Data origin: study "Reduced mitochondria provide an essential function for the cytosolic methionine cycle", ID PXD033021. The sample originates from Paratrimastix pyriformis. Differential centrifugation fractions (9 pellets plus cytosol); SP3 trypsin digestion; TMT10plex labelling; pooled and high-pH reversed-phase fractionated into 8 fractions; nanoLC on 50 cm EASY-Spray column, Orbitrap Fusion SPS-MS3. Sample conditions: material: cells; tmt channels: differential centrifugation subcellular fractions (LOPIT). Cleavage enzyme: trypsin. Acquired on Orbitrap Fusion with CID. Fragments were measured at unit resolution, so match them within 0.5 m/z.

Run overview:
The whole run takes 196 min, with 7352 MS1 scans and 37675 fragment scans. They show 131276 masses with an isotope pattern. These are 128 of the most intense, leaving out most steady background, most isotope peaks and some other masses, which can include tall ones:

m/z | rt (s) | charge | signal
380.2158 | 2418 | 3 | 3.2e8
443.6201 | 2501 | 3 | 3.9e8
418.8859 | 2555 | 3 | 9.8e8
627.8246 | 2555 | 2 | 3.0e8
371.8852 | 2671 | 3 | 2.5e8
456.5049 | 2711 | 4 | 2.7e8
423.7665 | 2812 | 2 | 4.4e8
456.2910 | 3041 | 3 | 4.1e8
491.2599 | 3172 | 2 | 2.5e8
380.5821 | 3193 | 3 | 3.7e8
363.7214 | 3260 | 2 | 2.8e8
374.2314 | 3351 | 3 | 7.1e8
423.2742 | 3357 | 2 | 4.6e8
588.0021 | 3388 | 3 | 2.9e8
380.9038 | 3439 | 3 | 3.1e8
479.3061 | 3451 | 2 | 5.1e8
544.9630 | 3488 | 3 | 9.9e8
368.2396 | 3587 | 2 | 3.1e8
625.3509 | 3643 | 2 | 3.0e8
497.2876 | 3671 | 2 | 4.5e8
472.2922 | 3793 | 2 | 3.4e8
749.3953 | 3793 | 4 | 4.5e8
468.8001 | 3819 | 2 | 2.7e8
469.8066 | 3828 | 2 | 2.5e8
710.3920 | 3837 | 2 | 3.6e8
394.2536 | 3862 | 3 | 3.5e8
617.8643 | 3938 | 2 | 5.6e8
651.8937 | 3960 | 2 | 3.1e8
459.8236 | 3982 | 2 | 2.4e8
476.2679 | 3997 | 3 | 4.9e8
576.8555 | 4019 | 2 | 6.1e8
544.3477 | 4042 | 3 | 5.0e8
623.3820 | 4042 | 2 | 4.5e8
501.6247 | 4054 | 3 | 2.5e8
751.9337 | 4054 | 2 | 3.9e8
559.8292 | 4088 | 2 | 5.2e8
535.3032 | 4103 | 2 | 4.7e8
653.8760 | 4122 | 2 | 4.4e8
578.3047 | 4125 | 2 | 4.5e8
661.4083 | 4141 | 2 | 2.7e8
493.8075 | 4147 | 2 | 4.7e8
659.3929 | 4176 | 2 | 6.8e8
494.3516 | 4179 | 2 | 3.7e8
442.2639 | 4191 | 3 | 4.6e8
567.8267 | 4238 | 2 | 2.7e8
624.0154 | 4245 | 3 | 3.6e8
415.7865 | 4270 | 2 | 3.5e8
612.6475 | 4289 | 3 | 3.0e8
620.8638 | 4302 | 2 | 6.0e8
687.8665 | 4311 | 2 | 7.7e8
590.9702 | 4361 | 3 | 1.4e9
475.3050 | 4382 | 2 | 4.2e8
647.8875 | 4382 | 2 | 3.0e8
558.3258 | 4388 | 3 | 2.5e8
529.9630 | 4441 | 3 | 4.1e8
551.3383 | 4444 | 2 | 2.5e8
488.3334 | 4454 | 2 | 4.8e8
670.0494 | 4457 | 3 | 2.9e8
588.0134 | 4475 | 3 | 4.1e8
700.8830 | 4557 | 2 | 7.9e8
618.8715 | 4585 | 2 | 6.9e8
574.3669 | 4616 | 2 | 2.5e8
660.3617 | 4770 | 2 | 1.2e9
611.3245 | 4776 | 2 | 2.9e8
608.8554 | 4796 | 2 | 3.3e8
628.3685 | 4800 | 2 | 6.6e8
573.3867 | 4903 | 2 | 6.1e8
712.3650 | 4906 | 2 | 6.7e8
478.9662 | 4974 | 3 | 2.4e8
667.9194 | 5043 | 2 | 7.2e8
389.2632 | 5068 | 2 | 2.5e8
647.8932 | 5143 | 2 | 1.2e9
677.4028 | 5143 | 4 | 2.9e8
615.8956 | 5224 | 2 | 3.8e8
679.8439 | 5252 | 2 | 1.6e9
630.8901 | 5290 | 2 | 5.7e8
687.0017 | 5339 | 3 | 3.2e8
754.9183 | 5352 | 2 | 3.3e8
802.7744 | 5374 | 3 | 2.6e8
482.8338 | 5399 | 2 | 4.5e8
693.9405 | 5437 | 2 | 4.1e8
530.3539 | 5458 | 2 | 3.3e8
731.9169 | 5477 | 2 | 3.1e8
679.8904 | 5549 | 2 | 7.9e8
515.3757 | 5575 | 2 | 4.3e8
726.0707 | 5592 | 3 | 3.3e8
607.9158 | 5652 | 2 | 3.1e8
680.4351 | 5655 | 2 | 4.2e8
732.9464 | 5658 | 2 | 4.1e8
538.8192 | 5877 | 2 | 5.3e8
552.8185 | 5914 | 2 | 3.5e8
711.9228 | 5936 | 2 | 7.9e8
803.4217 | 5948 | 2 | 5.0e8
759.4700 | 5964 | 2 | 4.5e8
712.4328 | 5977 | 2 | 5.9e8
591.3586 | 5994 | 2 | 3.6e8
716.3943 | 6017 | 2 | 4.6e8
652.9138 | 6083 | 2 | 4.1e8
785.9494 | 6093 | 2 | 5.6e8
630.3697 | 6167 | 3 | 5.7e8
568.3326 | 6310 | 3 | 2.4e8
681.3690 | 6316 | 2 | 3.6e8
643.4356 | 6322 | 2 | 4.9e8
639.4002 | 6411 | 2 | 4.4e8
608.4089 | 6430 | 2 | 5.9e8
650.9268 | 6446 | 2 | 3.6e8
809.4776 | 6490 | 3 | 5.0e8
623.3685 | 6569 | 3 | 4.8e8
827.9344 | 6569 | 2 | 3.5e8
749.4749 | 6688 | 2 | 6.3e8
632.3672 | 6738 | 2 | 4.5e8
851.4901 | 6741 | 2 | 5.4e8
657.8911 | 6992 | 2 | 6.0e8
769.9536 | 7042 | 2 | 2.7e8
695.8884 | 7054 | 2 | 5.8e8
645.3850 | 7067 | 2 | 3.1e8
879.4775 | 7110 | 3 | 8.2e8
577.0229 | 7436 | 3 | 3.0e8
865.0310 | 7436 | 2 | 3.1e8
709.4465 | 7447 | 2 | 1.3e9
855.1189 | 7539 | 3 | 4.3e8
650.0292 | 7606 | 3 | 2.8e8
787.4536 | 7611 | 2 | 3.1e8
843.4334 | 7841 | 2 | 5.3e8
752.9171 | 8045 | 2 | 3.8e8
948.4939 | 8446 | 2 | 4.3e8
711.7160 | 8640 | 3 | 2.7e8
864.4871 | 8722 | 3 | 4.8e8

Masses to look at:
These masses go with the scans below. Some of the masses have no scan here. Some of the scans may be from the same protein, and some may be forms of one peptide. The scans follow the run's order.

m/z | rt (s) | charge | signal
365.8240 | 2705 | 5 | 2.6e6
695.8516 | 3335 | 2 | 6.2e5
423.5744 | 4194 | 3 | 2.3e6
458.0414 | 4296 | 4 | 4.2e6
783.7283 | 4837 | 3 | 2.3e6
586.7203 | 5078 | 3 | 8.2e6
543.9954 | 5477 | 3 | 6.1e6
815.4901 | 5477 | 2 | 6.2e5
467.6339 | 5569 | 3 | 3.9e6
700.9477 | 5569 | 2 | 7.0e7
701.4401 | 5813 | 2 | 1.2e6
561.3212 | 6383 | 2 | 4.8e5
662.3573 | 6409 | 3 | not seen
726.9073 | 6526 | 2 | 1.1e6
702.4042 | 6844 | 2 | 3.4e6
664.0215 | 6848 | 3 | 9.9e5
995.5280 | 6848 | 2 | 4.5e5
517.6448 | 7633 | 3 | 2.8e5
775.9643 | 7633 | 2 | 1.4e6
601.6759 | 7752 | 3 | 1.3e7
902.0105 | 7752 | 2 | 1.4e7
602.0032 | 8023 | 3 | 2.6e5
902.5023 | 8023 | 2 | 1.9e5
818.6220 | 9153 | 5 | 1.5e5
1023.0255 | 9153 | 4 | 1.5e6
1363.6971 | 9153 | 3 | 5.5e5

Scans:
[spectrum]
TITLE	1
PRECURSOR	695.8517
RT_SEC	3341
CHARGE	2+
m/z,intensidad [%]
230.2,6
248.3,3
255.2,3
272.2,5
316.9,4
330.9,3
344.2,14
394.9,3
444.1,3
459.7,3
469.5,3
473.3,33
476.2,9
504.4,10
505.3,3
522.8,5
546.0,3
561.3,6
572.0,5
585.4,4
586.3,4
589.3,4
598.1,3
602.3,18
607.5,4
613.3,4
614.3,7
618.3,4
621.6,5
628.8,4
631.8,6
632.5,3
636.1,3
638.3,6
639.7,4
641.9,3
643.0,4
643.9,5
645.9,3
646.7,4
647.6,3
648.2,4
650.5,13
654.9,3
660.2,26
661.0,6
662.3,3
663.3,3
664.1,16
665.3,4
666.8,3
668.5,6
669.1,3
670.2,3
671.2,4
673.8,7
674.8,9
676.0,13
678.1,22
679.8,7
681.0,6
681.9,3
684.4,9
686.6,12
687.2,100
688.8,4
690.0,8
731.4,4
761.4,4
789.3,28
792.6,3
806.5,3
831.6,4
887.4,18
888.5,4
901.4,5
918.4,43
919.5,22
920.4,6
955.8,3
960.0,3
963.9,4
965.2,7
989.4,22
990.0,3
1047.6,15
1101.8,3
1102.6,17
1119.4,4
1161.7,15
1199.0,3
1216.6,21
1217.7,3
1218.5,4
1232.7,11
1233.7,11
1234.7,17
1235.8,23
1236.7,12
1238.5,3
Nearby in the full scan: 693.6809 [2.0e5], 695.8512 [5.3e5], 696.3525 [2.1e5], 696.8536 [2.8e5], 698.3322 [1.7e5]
Proposed peptides:
1) [TMT6plex]-NC[Carbamidomethyl]GVEEAINR | 0.99
Assignments:
b1: 344.2
y4: 473.3
a2: 476.2
b2: 504.4
b2 M+1: 505.3
b3: 561.3
y5: 602.3
b4: 660.2
b4 M+1: 661.0
prec-18^2+: 687.2
y6: 731.4
b5: 789.3
y8: 887.4
y8 M+1: 888.5
b6-17: 901.4
b6: 918.4
b6 M+1: 919.5
b7: 989.4
y9: 1047.6
b8: 1102.6
b9: 1216.6
b9 M+1: 1217.7

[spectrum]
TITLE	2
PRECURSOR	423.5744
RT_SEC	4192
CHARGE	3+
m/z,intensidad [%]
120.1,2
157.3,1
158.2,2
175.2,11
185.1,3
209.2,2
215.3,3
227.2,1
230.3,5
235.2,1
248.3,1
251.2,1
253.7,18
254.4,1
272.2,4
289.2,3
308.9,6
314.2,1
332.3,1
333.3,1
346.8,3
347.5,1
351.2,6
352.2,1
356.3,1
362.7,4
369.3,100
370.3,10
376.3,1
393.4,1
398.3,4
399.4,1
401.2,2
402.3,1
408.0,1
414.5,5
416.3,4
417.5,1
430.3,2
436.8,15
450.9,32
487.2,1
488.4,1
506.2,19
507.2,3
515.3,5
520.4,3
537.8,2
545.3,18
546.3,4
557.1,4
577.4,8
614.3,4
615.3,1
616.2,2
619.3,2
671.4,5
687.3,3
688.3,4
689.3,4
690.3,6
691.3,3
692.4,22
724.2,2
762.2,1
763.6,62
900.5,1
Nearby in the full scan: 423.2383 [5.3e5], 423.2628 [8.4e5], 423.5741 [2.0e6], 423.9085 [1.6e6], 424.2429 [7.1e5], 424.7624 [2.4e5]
Proposed peptides:
1) [TMT6plex]-PAFFAHPPR | 0.99
Assignments:
y1-17: 158.2
y1: 175.2
y3^2+: 185.1
y4^2+: 253.7
y2: 272.2
y5^2+: 289.2
b4^2+: 346.8
y3-18: 351.2
y3-18 M+1: 352.2
y6^2+: 362.7
y3: 369.3
b2: 398.3
b2 M+1: 399.4
b6^2+: 450.9
y4: 506.2
y4 M+1: 507.2
b3: 545.3
b3 M+1: 546.3
y5: 577.4
b4: 692.4
b5: 763.6

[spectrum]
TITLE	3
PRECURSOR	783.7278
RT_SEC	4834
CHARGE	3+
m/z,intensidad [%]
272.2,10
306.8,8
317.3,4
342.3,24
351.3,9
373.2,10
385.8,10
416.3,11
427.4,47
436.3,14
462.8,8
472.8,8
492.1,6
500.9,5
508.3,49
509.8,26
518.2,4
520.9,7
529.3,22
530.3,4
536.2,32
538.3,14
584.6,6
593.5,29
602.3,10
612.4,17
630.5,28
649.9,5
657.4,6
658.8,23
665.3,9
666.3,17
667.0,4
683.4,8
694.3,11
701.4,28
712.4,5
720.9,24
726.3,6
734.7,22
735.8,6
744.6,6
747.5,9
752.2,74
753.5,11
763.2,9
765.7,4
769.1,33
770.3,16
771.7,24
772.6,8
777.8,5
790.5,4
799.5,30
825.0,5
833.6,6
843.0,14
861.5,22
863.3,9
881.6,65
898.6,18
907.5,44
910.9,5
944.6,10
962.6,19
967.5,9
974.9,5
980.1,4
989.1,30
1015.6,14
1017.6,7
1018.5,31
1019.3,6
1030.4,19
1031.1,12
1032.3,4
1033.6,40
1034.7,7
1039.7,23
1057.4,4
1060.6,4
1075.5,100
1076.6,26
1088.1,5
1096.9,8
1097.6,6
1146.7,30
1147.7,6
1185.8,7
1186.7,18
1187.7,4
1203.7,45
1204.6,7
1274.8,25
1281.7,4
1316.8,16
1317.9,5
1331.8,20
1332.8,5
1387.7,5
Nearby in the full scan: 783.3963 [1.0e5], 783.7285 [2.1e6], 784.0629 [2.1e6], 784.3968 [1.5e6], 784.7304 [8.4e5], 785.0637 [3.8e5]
Proposed peptides:
1) [TMT6plex]-SVITAC[Carbamidomethyl]TALQGHESEYTPR | 0.99
Assignments:
y2: 272.2
b1: 317.3
y3: 373.2
b2: 416.3
y8^2+: 509.8
y4-18: 518.2
b3: 529.3
b3 M+1: 530.3
y4: 536.2
y9^2+: 538.3
y10^2+: 602.3
b4-18: 612.4
b4: 630.5
y11^2+: 658.8
y5: 665.3
b11^2+: 666.3
b5-18: 683.4
y12^2+: 694.3
b5: 701.4
y6: 752.2
b13^2+: 799.5
y14^2+: 825.0
b14^2+: 843.0
b6: 861.5
y7-18: 863.3
y7: 881.6
b15-18^2+: 898.6
b15^2+: 907.5
y16^2+: 910.9
b7-18: 944.6
b7: 962.6
y17^2+: 967.5
b16^2+: 989.1
b8-18: 1015.6
y8: 1018.5
y8 M+1: 1019.3
b8: 1033.6
b8 M+1: 1034.7
b17^2+: 1039.7
y9: 1075.5
y9 M+1: 1076.6
b18^2+: 1088.1
b9: 1146.7
b9 M+1: 1147.7
y10: 1203.7
y10 M+1: 1204.6
b10: 1274.8
y11: 1316.8
y11 M+1: 1317.9
b11: 1331.8
b11 M+1: 1332.8
y12: 1387.7

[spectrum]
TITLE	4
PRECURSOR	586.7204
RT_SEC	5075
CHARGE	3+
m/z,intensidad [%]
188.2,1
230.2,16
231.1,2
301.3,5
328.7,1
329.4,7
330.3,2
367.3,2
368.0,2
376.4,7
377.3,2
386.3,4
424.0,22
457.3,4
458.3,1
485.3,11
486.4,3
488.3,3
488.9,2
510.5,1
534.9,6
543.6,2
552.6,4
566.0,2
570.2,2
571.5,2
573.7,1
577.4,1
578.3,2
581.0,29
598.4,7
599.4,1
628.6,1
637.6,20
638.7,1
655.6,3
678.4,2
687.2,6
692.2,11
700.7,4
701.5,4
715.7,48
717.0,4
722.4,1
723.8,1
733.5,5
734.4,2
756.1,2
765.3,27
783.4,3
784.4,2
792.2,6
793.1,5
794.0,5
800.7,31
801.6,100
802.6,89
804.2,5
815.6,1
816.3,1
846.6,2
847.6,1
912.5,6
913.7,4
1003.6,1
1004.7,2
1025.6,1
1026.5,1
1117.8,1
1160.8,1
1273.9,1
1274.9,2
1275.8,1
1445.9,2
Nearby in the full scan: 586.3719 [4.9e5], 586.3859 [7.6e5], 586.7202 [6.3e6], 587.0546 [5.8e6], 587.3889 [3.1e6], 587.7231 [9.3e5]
Proposed peptides:
1) [TMT6plex]-VGVIGQEIK[TMT6plex]K[TMT6plex] | 0.99
Assignments:
a1: 301.3
b1: 329.4
y2^2+: 367.3
y1: 376.4
y1 M+1: 377.3
b2: 386.3
y3^2+: 424.0
a3: 457.3
b3: 485.3
b3 M+1: 486.4
y4^2+: 488.3
y5^2+: 552.6
b4: 598.4
b4 M+1: 599.4
y7^2+: 637.6
b5: 655.6
y8^2+: 687.2
b9^2+: 692.2
y9^2+: 715.7
y2: 733.5
y2 M+1: 734.4
b6-18: 765.3
b6: 783.4
b7: 912.5

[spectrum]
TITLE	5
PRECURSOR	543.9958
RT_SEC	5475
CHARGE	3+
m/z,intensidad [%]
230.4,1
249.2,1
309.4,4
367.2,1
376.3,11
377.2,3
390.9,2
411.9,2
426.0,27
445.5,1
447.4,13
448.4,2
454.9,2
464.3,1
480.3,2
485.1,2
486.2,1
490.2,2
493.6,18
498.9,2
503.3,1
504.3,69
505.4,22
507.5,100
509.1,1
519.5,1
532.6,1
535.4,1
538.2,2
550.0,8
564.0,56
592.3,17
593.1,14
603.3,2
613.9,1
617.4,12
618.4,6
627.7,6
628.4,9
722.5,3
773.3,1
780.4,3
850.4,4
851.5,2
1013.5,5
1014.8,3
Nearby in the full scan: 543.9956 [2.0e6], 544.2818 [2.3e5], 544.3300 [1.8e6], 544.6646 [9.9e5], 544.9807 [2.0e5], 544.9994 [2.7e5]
Proposed peptides:
1) [TMT6plex]-HLLEQYIGAK[TMT6plex] | 0.99
Assignments:
y4^2+: 309.4
y1: 376.3
y1 M+1: 377.2
y5^2+: 390.9
b5^2+: 426.0
y2: 447.4
y2 M+1: 448.4
y3: 504.3
y3 M+1: 505.4
b6^2+: 507.5
prec-18^3+: 538.2
b7^2+: 564.0
b8^2+: 592.3
y4: 617.4
y4 M+1: 618.4
b9^2+: 627.7
b4: 722.5
y5: 780.4
b5: 850.4
b5 M+1: 851.5
b6: 1013.5

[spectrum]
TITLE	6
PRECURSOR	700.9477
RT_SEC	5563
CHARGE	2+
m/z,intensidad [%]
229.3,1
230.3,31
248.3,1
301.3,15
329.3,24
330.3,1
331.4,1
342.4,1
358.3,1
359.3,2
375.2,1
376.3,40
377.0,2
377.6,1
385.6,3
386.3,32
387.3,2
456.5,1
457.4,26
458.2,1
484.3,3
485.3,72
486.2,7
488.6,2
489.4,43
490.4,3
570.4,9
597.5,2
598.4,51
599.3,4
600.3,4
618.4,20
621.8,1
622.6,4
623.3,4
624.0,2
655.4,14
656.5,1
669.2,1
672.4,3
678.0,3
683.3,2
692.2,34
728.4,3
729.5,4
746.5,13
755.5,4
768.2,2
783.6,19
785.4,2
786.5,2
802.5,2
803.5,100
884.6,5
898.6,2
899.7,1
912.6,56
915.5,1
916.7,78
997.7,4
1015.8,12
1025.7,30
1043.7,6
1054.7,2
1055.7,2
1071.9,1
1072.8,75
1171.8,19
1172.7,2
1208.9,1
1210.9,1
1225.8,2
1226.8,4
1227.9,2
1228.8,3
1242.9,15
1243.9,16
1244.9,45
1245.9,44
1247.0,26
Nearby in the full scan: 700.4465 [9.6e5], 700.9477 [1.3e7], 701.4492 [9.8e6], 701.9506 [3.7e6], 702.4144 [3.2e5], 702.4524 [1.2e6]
Compared with scan 4, this peptide measures about 357.26 Da lighter. Shared peaks include scan 4's b1, b2, b3, b4, b5, b6, b7 and y1.
Proposed peptides:
1) [TMT6plex]-VGVIGQEIK[TMT6plex] | 0.99
Assignments:
a1: 301.3
b1: 329.3
y1: 376.3
b2: 386.3
b2 M+1: 387.3
a3: 457.4
b3: 485.3
b3 M+1: 486.2
y2: 489.4
y2 M+1: 490.4
a4: 570.4
b4: 598.4
b4 M+1: 599.3
y3: 618.4
b5: 655.4
b5 M+1: 656.5
prec-18^2+: 692.2
y4-17: 729.5
y4: 746.5
a6: 755.5
b6: 783.6
y5-17: 786.5
y5: 803.5
a7: 884.6
b7: 912.6
y6: 916.7
y7: 1015.8
b8: 1025.7
y8: 1072.8

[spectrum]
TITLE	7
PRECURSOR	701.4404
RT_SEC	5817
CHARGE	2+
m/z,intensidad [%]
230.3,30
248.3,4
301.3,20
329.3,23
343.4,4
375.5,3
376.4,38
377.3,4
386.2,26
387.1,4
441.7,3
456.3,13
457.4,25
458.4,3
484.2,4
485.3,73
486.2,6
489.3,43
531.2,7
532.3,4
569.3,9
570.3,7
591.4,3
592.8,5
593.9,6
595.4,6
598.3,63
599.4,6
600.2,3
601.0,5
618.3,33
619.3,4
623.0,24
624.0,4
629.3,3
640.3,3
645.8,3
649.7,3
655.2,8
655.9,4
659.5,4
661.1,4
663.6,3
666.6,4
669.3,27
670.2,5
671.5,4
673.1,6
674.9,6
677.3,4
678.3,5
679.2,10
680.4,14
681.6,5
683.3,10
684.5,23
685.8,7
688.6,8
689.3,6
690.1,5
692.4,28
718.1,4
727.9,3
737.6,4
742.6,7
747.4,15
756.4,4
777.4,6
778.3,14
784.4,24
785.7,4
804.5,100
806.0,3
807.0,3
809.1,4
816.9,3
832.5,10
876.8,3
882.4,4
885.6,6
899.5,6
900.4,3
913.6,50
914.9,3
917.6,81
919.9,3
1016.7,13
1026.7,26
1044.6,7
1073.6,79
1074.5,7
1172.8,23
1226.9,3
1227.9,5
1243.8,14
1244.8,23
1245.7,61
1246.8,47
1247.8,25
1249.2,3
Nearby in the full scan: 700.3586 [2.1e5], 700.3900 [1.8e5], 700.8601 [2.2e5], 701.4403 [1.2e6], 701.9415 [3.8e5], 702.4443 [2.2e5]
Relative to scan 6, the neutral mass is about 0.99 Da heavier. Shared peaks include scan 6's b1, b2, b3, b4, y1, y2 and y3.
Proposed peptides:
1) [TMT6plex]-VGVIGQ[Deamidated]EIK[TMT6plex] | 0.99
Assignments:
a1: 301.3
b1: 329.3
y1: 376.4
y1 M+1: 377.3
b2: 386.2
b2 M+1: 387.1
a3: 457.4
b3: 485.3
b3 M+1: 486.2
y2: 489.3
b4: 598.3
b4 M+1: 599.4
y3: 618.3
y3 M+1: 619.3
prec-18^2+: 692.4
y4: 747.4
b6: 784.4
y5: 804.5
y6-18: 899.5
b7: 913.6
y6: 917.6
y7: 1016.7
b8: 1026.7
y8: 1073.6
y8 M+1: 1074.5

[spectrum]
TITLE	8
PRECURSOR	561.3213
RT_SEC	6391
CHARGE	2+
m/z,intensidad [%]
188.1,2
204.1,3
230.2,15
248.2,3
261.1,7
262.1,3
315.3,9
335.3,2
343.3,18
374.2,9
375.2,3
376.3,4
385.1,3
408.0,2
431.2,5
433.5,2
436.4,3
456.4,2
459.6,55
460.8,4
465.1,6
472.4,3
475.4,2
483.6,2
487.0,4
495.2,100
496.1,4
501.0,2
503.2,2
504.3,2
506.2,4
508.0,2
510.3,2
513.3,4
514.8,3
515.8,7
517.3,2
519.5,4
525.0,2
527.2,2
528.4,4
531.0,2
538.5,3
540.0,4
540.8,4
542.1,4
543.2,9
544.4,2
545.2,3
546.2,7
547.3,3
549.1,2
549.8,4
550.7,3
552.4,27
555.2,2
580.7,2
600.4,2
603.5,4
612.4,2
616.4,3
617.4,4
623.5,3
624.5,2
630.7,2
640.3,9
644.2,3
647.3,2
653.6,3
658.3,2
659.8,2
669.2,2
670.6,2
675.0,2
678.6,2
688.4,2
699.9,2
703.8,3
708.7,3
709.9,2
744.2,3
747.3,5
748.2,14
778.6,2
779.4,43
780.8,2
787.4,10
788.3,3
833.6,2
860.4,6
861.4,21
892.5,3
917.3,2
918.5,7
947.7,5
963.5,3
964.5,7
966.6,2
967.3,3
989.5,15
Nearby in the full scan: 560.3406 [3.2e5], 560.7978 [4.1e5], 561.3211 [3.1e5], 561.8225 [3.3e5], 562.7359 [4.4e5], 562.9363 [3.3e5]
Proposed peptides: unidentified

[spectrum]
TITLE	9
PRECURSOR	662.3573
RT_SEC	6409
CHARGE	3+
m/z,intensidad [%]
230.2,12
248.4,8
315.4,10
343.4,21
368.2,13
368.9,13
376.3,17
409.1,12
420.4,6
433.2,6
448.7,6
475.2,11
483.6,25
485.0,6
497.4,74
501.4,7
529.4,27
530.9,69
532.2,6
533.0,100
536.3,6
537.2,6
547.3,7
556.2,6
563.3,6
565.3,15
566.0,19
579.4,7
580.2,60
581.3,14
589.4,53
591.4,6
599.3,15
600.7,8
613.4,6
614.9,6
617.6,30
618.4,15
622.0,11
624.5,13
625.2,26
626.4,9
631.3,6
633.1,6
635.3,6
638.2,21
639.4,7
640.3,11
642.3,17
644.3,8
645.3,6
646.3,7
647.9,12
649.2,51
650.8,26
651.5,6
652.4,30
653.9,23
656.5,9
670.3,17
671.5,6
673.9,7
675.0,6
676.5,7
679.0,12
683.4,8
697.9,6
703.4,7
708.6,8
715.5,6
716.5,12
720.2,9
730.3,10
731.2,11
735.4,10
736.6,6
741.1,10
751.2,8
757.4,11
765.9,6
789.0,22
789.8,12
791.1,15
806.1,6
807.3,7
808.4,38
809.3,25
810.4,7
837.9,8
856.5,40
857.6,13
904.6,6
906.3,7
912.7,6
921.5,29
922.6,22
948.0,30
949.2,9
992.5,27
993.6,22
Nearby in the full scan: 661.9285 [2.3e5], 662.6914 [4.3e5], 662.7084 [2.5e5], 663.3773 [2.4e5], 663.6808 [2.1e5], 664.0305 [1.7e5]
Proposed peptides:
1) [TMT6plex]-GAALGAWHALGLNDYAR | 0.99
Assignments:
y6^2+: 376.3
y3: 409.1
b8^2+: 497.4
b9^2+: 533.0
y10^2+: 565.3
b10^2+: 589.4
b5: 599.3
b11^2+: 617.6
y5: 638.2
y5 M+1: 639.4
b6-18: 652.4
prec-18^3+: 656.5
b6: 670.3
b6 M+1: 671.5
b14^2+: 789.0
y7: 808.4
y7 M+1: 809.3
b7: 856.5
b7 M+1: 857.6
y8: 921.5
y9: 992.5

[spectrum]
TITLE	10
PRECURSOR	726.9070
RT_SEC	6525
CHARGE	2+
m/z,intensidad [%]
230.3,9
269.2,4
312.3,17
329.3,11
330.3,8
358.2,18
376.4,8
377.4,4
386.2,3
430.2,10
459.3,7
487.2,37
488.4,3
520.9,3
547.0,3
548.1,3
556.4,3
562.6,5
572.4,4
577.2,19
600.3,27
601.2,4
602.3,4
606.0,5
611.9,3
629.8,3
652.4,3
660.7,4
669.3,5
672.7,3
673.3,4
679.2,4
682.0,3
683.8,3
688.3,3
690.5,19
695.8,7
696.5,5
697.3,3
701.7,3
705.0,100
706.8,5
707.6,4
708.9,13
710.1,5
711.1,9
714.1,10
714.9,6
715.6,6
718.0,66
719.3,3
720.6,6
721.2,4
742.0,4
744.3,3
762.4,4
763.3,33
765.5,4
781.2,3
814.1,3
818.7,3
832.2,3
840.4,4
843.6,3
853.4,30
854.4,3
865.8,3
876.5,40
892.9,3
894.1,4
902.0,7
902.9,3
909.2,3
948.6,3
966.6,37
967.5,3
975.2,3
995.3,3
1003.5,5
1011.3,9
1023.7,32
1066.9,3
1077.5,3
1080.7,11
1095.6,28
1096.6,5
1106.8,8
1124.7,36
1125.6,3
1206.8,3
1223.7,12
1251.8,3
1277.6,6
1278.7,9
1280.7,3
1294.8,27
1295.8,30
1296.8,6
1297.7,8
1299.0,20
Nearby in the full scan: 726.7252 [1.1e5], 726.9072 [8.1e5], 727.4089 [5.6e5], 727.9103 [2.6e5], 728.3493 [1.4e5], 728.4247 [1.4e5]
Proposed peptides:
1) [TMT6plex]-QELYLFTPGR | 0.99
Assignments:
y3-17: 312.3
y3: 329.3
b1: 358.2
y4: 430.2
a2: 459.3
b2: 487.2
b2 M+1: 488.4
a3: 572.4
y5: 577.2
b3: 600.3
b3 M+1: 601.2
y6-17: 673.3
y6: 690.5
prec-18^2+: 718.0
b4: 763.3
y7: 853.4
y7 M+1: 854.4
b5: 876.5
y8-18: 948.6
y8: 966.6
y8 M+1: 967.5
b6: 1023.7
y9-18: 1077.5
y9: 1095.6
b7: 1124.7
b7 M+1: 1125.6
b9: 1278.7

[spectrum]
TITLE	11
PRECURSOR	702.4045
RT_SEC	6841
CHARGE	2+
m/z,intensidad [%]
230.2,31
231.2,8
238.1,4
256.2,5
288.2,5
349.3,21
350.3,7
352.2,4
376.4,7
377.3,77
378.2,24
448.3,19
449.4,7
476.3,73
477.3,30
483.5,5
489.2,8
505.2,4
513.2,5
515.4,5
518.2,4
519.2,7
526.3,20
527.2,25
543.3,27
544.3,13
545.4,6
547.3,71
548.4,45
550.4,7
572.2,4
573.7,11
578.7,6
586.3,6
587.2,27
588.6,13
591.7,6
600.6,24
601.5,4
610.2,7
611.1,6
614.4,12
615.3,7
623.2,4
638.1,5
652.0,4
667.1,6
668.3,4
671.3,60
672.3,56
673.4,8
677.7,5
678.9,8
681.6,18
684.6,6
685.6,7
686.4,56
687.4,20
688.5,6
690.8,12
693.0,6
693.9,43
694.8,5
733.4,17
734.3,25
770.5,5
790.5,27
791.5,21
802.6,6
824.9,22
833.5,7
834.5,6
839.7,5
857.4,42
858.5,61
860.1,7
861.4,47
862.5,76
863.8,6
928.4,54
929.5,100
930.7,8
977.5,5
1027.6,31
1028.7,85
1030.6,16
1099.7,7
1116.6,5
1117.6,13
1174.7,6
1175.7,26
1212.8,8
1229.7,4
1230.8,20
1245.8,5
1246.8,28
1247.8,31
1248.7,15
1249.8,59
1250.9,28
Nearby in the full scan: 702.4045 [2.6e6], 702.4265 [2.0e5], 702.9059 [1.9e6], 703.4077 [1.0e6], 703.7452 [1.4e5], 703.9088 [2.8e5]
Proposed peptides:
1) [TMT6plex]-FVAWGAPASLR | 0.99
Assignments:
y2: 288.2
a1: 349.3
b1: 377.3
b1 M+1: 378.2
a2: 448.3
b2: 476.3
b2 M+1: 477.3
y5-17: 526.3
y5: 543.3
b3: 547.3
y6: 614.4
y7: 671.3
b4: 733.4
b5: 790.5
a6: 833.5
y8: 857.4
b6: 861.4
y9: 928.4
y10: 1027.6
b9: 1116.6
b10: 1229.7

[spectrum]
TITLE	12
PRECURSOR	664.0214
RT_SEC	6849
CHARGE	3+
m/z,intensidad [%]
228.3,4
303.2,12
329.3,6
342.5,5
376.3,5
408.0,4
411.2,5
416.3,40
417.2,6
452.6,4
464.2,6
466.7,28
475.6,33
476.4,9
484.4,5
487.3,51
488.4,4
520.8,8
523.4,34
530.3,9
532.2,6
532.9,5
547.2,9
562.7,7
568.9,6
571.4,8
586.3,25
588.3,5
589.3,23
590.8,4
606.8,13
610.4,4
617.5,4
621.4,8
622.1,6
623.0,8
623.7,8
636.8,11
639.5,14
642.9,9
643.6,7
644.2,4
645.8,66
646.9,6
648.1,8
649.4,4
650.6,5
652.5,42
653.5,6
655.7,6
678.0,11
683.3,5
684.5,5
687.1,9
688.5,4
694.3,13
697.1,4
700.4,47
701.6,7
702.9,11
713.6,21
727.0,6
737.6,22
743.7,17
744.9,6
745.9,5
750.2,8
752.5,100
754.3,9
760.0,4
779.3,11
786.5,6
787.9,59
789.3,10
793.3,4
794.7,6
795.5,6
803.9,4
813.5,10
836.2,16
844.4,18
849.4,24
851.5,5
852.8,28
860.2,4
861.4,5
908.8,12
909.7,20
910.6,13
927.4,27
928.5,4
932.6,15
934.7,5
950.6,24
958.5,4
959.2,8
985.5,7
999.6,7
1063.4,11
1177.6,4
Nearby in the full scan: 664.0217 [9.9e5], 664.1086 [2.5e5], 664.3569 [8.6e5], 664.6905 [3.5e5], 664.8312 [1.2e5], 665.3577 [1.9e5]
Proposed peptides:
1) [TMT6plex]-M[Oxidation]EEDVTLNLNVALQR | 0.99
Assignments:
y2: 303.2
y3: 416.3
y3 M+1: 417.2
y4: 487.3
y4 M+1: 488.4
y9^2+: 520.8
b7-18^2+: 523.4
y10^2+: 571.4
y5: 586.3
b8^2+: 589.3
b9-18^2+: 636.8
b9^2+: 645.8
y6: 700.4
y6 M+1: 701.6
b10^2+: 702.9
b11^2+: 752.5
b12^2+: 787.9
y7: 813.5
b13^2+: 844.4
b5: 849.4
b14^2+: 908.8
y8: 927.4
y8 M+1: 928.5
b6: 950.6
b7: 1063.4
b8: 1177.6

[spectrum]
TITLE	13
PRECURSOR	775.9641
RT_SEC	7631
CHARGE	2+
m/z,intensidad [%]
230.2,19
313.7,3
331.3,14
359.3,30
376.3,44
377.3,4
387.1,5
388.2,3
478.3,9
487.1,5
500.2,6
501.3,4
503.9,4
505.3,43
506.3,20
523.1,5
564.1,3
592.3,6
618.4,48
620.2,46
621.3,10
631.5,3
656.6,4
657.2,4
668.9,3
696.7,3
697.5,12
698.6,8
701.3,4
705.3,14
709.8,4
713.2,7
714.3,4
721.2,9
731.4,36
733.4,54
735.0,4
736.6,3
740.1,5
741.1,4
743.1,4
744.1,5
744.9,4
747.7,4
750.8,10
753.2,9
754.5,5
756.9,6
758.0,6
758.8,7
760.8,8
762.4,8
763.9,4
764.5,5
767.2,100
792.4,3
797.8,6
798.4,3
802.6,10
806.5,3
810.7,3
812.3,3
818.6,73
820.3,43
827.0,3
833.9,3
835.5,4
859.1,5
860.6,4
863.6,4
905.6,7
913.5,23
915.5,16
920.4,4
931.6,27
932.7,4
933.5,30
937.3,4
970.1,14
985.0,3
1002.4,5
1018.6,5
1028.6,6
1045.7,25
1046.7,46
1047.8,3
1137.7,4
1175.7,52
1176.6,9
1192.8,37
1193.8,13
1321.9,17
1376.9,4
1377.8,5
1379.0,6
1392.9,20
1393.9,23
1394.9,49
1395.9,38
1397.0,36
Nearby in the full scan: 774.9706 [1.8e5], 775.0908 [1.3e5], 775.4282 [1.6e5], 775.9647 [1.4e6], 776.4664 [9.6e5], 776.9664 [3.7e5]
Proposed peptides:
1) [TMT6plex]-EFNLSLLEK[TMT6plex] | 0.99
Assignments:
a1: 331.3
b1: 359.3
y1: 376.3
y1 M+1: 377.3
a2: 478.3
y2: 505.3
b2: 506.3
a3: 592.3
y3: 618.4
b3: 620.2
b3 M+1: 621.3
y4: 731.4
b4: 733.4
prec-18^2+: 767.2
y5: 818.6
b5: 820.3
a6: 905.6
b6-18: 915.5
y6: 931.6
y6 M+1: 932.7
b6: 933.5
a7: 1018.6
y7: 1045.7
b7: 1046.7
b7 M+1: 1047.8
b8: 1175.7
b8 M+1: 1176.6
y8: 1192.8
y8 M+1: 1193.8

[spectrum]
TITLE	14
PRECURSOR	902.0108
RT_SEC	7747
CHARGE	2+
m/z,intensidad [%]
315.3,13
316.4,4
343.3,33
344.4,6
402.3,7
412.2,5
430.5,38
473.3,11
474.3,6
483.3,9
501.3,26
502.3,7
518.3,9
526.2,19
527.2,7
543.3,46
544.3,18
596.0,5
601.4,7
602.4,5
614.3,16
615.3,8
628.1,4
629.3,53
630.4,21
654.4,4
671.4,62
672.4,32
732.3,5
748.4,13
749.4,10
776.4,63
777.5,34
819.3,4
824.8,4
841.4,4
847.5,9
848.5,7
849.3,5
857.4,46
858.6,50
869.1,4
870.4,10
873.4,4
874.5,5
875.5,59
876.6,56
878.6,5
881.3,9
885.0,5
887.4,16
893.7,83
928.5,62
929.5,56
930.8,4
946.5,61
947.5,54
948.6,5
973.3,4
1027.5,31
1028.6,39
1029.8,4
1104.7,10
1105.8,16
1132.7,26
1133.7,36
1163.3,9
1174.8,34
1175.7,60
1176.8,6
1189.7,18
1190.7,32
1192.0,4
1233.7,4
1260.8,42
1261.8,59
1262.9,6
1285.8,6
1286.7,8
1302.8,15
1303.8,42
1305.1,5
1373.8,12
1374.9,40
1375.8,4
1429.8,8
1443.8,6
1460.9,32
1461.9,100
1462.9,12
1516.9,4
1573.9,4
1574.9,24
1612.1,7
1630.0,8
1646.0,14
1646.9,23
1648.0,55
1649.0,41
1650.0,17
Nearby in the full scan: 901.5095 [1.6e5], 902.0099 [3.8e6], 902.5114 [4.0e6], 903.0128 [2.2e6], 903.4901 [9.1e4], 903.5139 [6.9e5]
Compared with scan 11, this peptide measures about 399.21 Da heavier. Recurring here: that scan's y5, y6, y7, y8, y9 and y10. Moved by the same mass: that scan's b1 to 776.4 (b5 here), b2 to 875.5 (b6 here), b3 to 946.5 (b7 here), b4 to 1132.7 (b8 here), b5 to 1189.7 (b9 here).
Proposed peptides:
1) [TMT6plex]-LSAQFVAWGAPASLR | 0.99
Assignments:
a1: 315.3
b1: 343.3
a2: 402.3
b2-18: 412.2
a3: 473.3
b3-18: 483.3
b3: 501.3
b3 M+1: 502.3
y5-17: 526.2
y5-17 M+1: 527.2
y5: 543.3
y5 M+1: 544.3
a4: 601.4
y6: 614.3
y6 M+1: 615.3
b4: 629.3
b4 M+1: 630.4
y7-17: 654.4
y7: 671.4
y7 M+1: 672.4
a5: 748.4
b5: 776.4
b5 M+1: 777.5
a6: 847.5
y8: 857.4
b6: 875.5
y9: 928.5
b7: 946.5
y10: 1027.5
a8: 1104.7
b8: 1132.7
y11: 1174.8
b9: 1189.7
b10: 1260.8
y12: 1302.8
y13: 1373.8
y14-17: 1443.8
y14: 1460.9

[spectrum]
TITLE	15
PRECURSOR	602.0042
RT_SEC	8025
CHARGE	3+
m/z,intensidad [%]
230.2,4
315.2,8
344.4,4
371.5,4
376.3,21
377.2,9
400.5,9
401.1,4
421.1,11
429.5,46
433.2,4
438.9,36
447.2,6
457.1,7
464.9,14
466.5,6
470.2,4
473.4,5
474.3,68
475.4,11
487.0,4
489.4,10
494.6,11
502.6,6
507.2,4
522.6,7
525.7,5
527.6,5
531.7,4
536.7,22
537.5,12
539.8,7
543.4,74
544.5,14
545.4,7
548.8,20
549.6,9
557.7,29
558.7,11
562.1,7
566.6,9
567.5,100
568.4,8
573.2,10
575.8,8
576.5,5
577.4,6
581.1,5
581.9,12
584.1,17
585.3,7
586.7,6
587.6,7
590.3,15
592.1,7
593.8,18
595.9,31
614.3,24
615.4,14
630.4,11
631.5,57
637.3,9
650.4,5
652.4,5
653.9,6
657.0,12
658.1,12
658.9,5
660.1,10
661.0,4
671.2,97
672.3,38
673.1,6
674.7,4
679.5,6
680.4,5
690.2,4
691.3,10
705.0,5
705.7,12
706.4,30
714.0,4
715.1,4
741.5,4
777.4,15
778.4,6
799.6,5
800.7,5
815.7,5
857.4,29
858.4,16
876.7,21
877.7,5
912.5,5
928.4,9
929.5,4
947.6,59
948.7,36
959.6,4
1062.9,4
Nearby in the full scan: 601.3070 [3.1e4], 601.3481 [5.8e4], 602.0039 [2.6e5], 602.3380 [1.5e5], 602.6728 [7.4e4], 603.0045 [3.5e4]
Relative to scan 14, the neutral mass is about 0.98 Da heavier. Recurring here: that scan's y5, y6, y8 and y9.
Proposed peptides:
1) [TMT6plex]-LSAQ[Deamidated]FVAWGAPASLR | 0.95
Assignments:
y8^2+: 429.5
b6^2+: 438.9
y9^2+: 464.9
a3: 473.4
b7^2+: 474.3
y5: 543.4
y5 M+1: 544.5
b8^2+: 567.5
b9^2+: 595.9
y6: 614.3
b4: 630.4
b10^2+: 631.5
y12^2+: 652.4
b12-18^2+: 706.4
b5: 777.4
b5 M+1: 778.4
y8: 857.4
y8 M+1: 858.4
y9: 928.4
b7: 947.6
b7 M+1: 948.7

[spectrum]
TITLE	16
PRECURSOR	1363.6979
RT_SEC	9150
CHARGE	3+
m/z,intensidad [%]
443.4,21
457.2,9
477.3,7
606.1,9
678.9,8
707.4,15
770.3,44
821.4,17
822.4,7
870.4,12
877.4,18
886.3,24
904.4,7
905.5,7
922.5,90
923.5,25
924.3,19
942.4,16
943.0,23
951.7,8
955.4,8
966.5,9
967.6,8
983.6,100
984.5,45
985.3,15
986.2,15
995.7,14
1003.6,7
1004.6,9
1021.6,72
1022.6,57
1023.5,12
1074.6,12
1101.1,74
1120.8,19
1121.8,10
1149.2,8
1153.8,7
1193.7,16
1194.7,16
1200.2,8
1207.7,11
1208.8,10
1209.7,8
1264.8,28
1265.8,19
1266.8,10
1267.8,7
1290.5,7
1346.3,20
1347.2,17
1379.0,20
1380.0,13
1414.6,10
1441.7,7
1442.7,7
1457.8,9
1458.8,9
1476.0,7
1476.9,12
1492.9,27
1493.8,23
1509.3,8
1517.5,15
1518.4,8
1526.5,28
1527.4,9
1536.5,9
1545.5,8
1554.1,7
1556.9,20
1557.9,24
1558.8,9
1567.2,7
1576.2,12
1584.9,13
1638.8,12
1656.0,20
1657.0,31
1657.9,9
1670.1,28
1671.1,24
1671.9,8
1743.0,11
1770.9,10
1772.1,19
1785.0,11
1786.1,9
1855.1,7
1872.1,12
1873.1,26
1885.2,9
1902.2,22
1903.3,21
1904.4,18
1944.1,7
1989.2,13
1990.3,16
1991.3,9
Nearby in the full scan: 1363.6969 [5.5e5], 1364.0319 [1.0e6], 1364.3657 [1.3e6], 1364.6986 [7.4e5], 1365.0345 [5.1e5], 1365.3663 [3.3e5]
Proposed peptides:
1) [TMT6plex]-AAAPENSLPLYTVLTMSGTASEYNNGSVVTNTETK[TMT6plex] | 0.99
Assignments:
b3: 443.4
y2: 477.3
b11^2+: 678.9
y4: 707.4
y5: 821.4
y5 M+1: 822.4
b7: 870.4
y6: 922.5
y6 M+1: 923.5
b8: 983.6
b8 M+1: 984.5
b17-18^2+: 986.2
y7-18: 1003.6
y7: 1021.6
y8: 1120.8
y8 M+1: 1121.8
b10: 1193.7
y9: 1207.7
y9 M+1: 1208.8
y10: 1264.8
y10 M+1: 1265.8
b23-18^2+: 1290.5
b26^2+: 1441.7
b12: 1457.8
b12 M+1: 1458.8
y12-17: 1476.0
y12: 1492.9
y12 M+1: 1493.8
y27^2+: 1554.1
b13: 1556.9
b13 M+1: 1557.9
y13: 1656.0
b14: 1670.1
b14 M+1: 1671.1
b15: 1770.9
y14: 1785.0
y14 M+1: 1786.1
y15-17: 1855.1
y15: 1872.1
b16: 1902.2
b16 M+1: 1903.3
b17: 1989.2
b17 M+1: 1990.3

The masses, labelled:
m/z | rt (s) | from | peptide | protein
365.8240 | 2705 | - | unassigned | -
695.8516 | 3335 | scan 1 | [TMT6plex]-NC[Carbamidomethyl]GVEEAINR | NADH-dependent butanol dehydrogenase A (A0ABQ8UVA6)
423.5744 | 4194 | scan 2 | [TMT6plex]-PAFFAHPPR | NADH-dependent butanol dehydrogenase A (A0ABQ8UVA6)
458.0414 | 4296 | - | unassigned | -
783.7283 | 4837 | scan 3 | [TMT6plex]-SVITAC[Carbamidomethyl]TALQGHESEYTPR | NADH-dependent butanol dehydrogenase A (A0ABQ8UVA6)
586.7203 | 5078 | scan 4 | [TMT6plex]-VGVIGQEIK[TMT6plex]K[TMT6plex] | NADH-dependent butanol dehydrogenase A (A0ABQ8UVA6)
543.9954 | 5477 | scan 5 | [TMT6plex]-HLLEQYIGAK[TMT6plex] | NADH-dependent butanol dehydrogenase A (A0ABQ8UVA6)
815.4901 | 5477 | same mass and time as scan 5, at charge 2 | [TMT6plex]-HLLEQYIGAK[TMT6plex] | NADH-dependent butanol dehydrogenase A (A0ABQ8UVA6)
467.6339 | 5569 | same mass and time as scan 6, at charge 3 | [TMT6plex]-VGVIGQEIK[TMT6plex] | NADH-dependent butanol dehydrogenase A (A0ABQ8UVA6)
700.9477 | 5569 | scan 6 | [TMT6plex]-VGVIGQEIK[TMT6plex] | NADH-dependent butanol dehydrogenase A (A0ABQ8UVA6)
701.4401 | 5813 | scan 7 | [TMT6plex]-VGVIGQ[Deamidated]EIK[TMT6plex] | NADH-dependent butanol dehydrogenase A (A0ABQ8UVA6)
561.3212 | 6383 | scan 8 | unassigned | -
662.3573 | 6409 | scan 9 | [TMT6plex]-GAALGAWHALGLNDYAR | D-alanine--D-alanine ligase (A0ABQ8URX6)
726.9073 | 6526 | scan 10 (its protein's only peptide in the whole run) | [TMT6plex]-QELYLFTPGR | Phosphatidate cytidylyltransferase (A0ABQ8U5H9) (rests on one peptide)
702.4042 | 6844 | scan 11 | [TMT6plex]-FVAWGAPASLR | NADH-dependent butanol dehydrogenase A (A0ABQ8UVA6)
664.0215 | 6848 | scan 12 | [TMT6plex]-M[Oxidation]EEDVTLNLNVALQR | NADH-dependent butanol dehydrogenase A (A0ABQ8UVA6)
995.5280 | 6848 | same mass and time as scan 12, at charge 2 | [TMT6plex]-M[Oxidation]EEDVTLNLNVALQR | NADH-dependent butanol dehydrogenase A (A0ABQ8UVA6)
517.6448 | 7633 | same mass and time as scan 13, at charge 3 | [TMT6plex]-EFNLSLLEK[TMT6plex] | D-alanine--D-alanine ligase (A0ABQ8URX6)
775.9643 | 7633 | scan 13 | [TMT6plex]-EFNLSLLEK[TMT6plex] | D-alanine--D-alanine ligase (A0ABQ8URX6)
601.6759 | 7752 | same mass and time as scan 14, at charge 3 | [TMT6plex]-LSAQFVAWGAPASLR | NADH-dependent butanol dehydrogenase A (A0ABQ8UVA6)
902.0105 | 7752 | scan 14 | [TMT6plex]-LSAQFVAWGAPASLR | NADH-dependent butanol dehydrogenase A (A0ABQ8UVA6)
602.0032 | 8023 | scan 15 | [TMT6plex]-LSAQ[Deamidated]FVAWGAPASLR | NADH-dependent butanol dehydrogenase A (A0ABQ8UVA6)
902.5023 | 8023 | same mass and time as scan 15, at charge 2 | [TMT6plex]-LSAQ[Deamidated]FVAWGAPASLR | NADH-dependent butanol dehydrogenase A (A0ABQ8UVA6)
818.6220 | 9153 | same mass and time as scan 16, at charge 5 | [TMT6plex]-AAAPENSLPLYTVLTMSGTASEYNNGSVVTNTETK[TMT6plex] | NADH-dependent butanol dehydrogenase A (A0ABQ8UVA6)
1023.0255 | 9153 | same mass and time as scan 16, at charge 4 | [TMT6plex]-AAAPENSLPLYTVLTMSGTASEYNNGSVVTNTETK[TMT6plex] | NADH-dependent butanol dehydrogenase A (A0ABQ8UVA6)
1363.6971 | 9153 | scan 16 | [TMT6plex]-AAAPENSLPLYTVLTMSGTASEYNNGSVVTNTETK[TMT6plex] | NADH-dependent butanol dehydrogenase A (A0ABQ8UVA6)

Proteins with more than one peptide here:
- Scans 1, 2, 3, 4, 5, 6, 7, 11, 12, 14, 15 and 16: 10 peptides of NADH-dependent butanol dehydrogenase A (PAPYR_276, A0ABQ8UVA6). These scans cover residues 20-29, 127-161, 165-173, 200-243 and 319-343 of its 824 residues.
- Scans 9 and 13: 2 peptides of D-alanine--D-alanine ligase (PAPYR_1583, A0ABQ8URX6). These scans cover residues 243-251 and 326-342 of its 439 residues.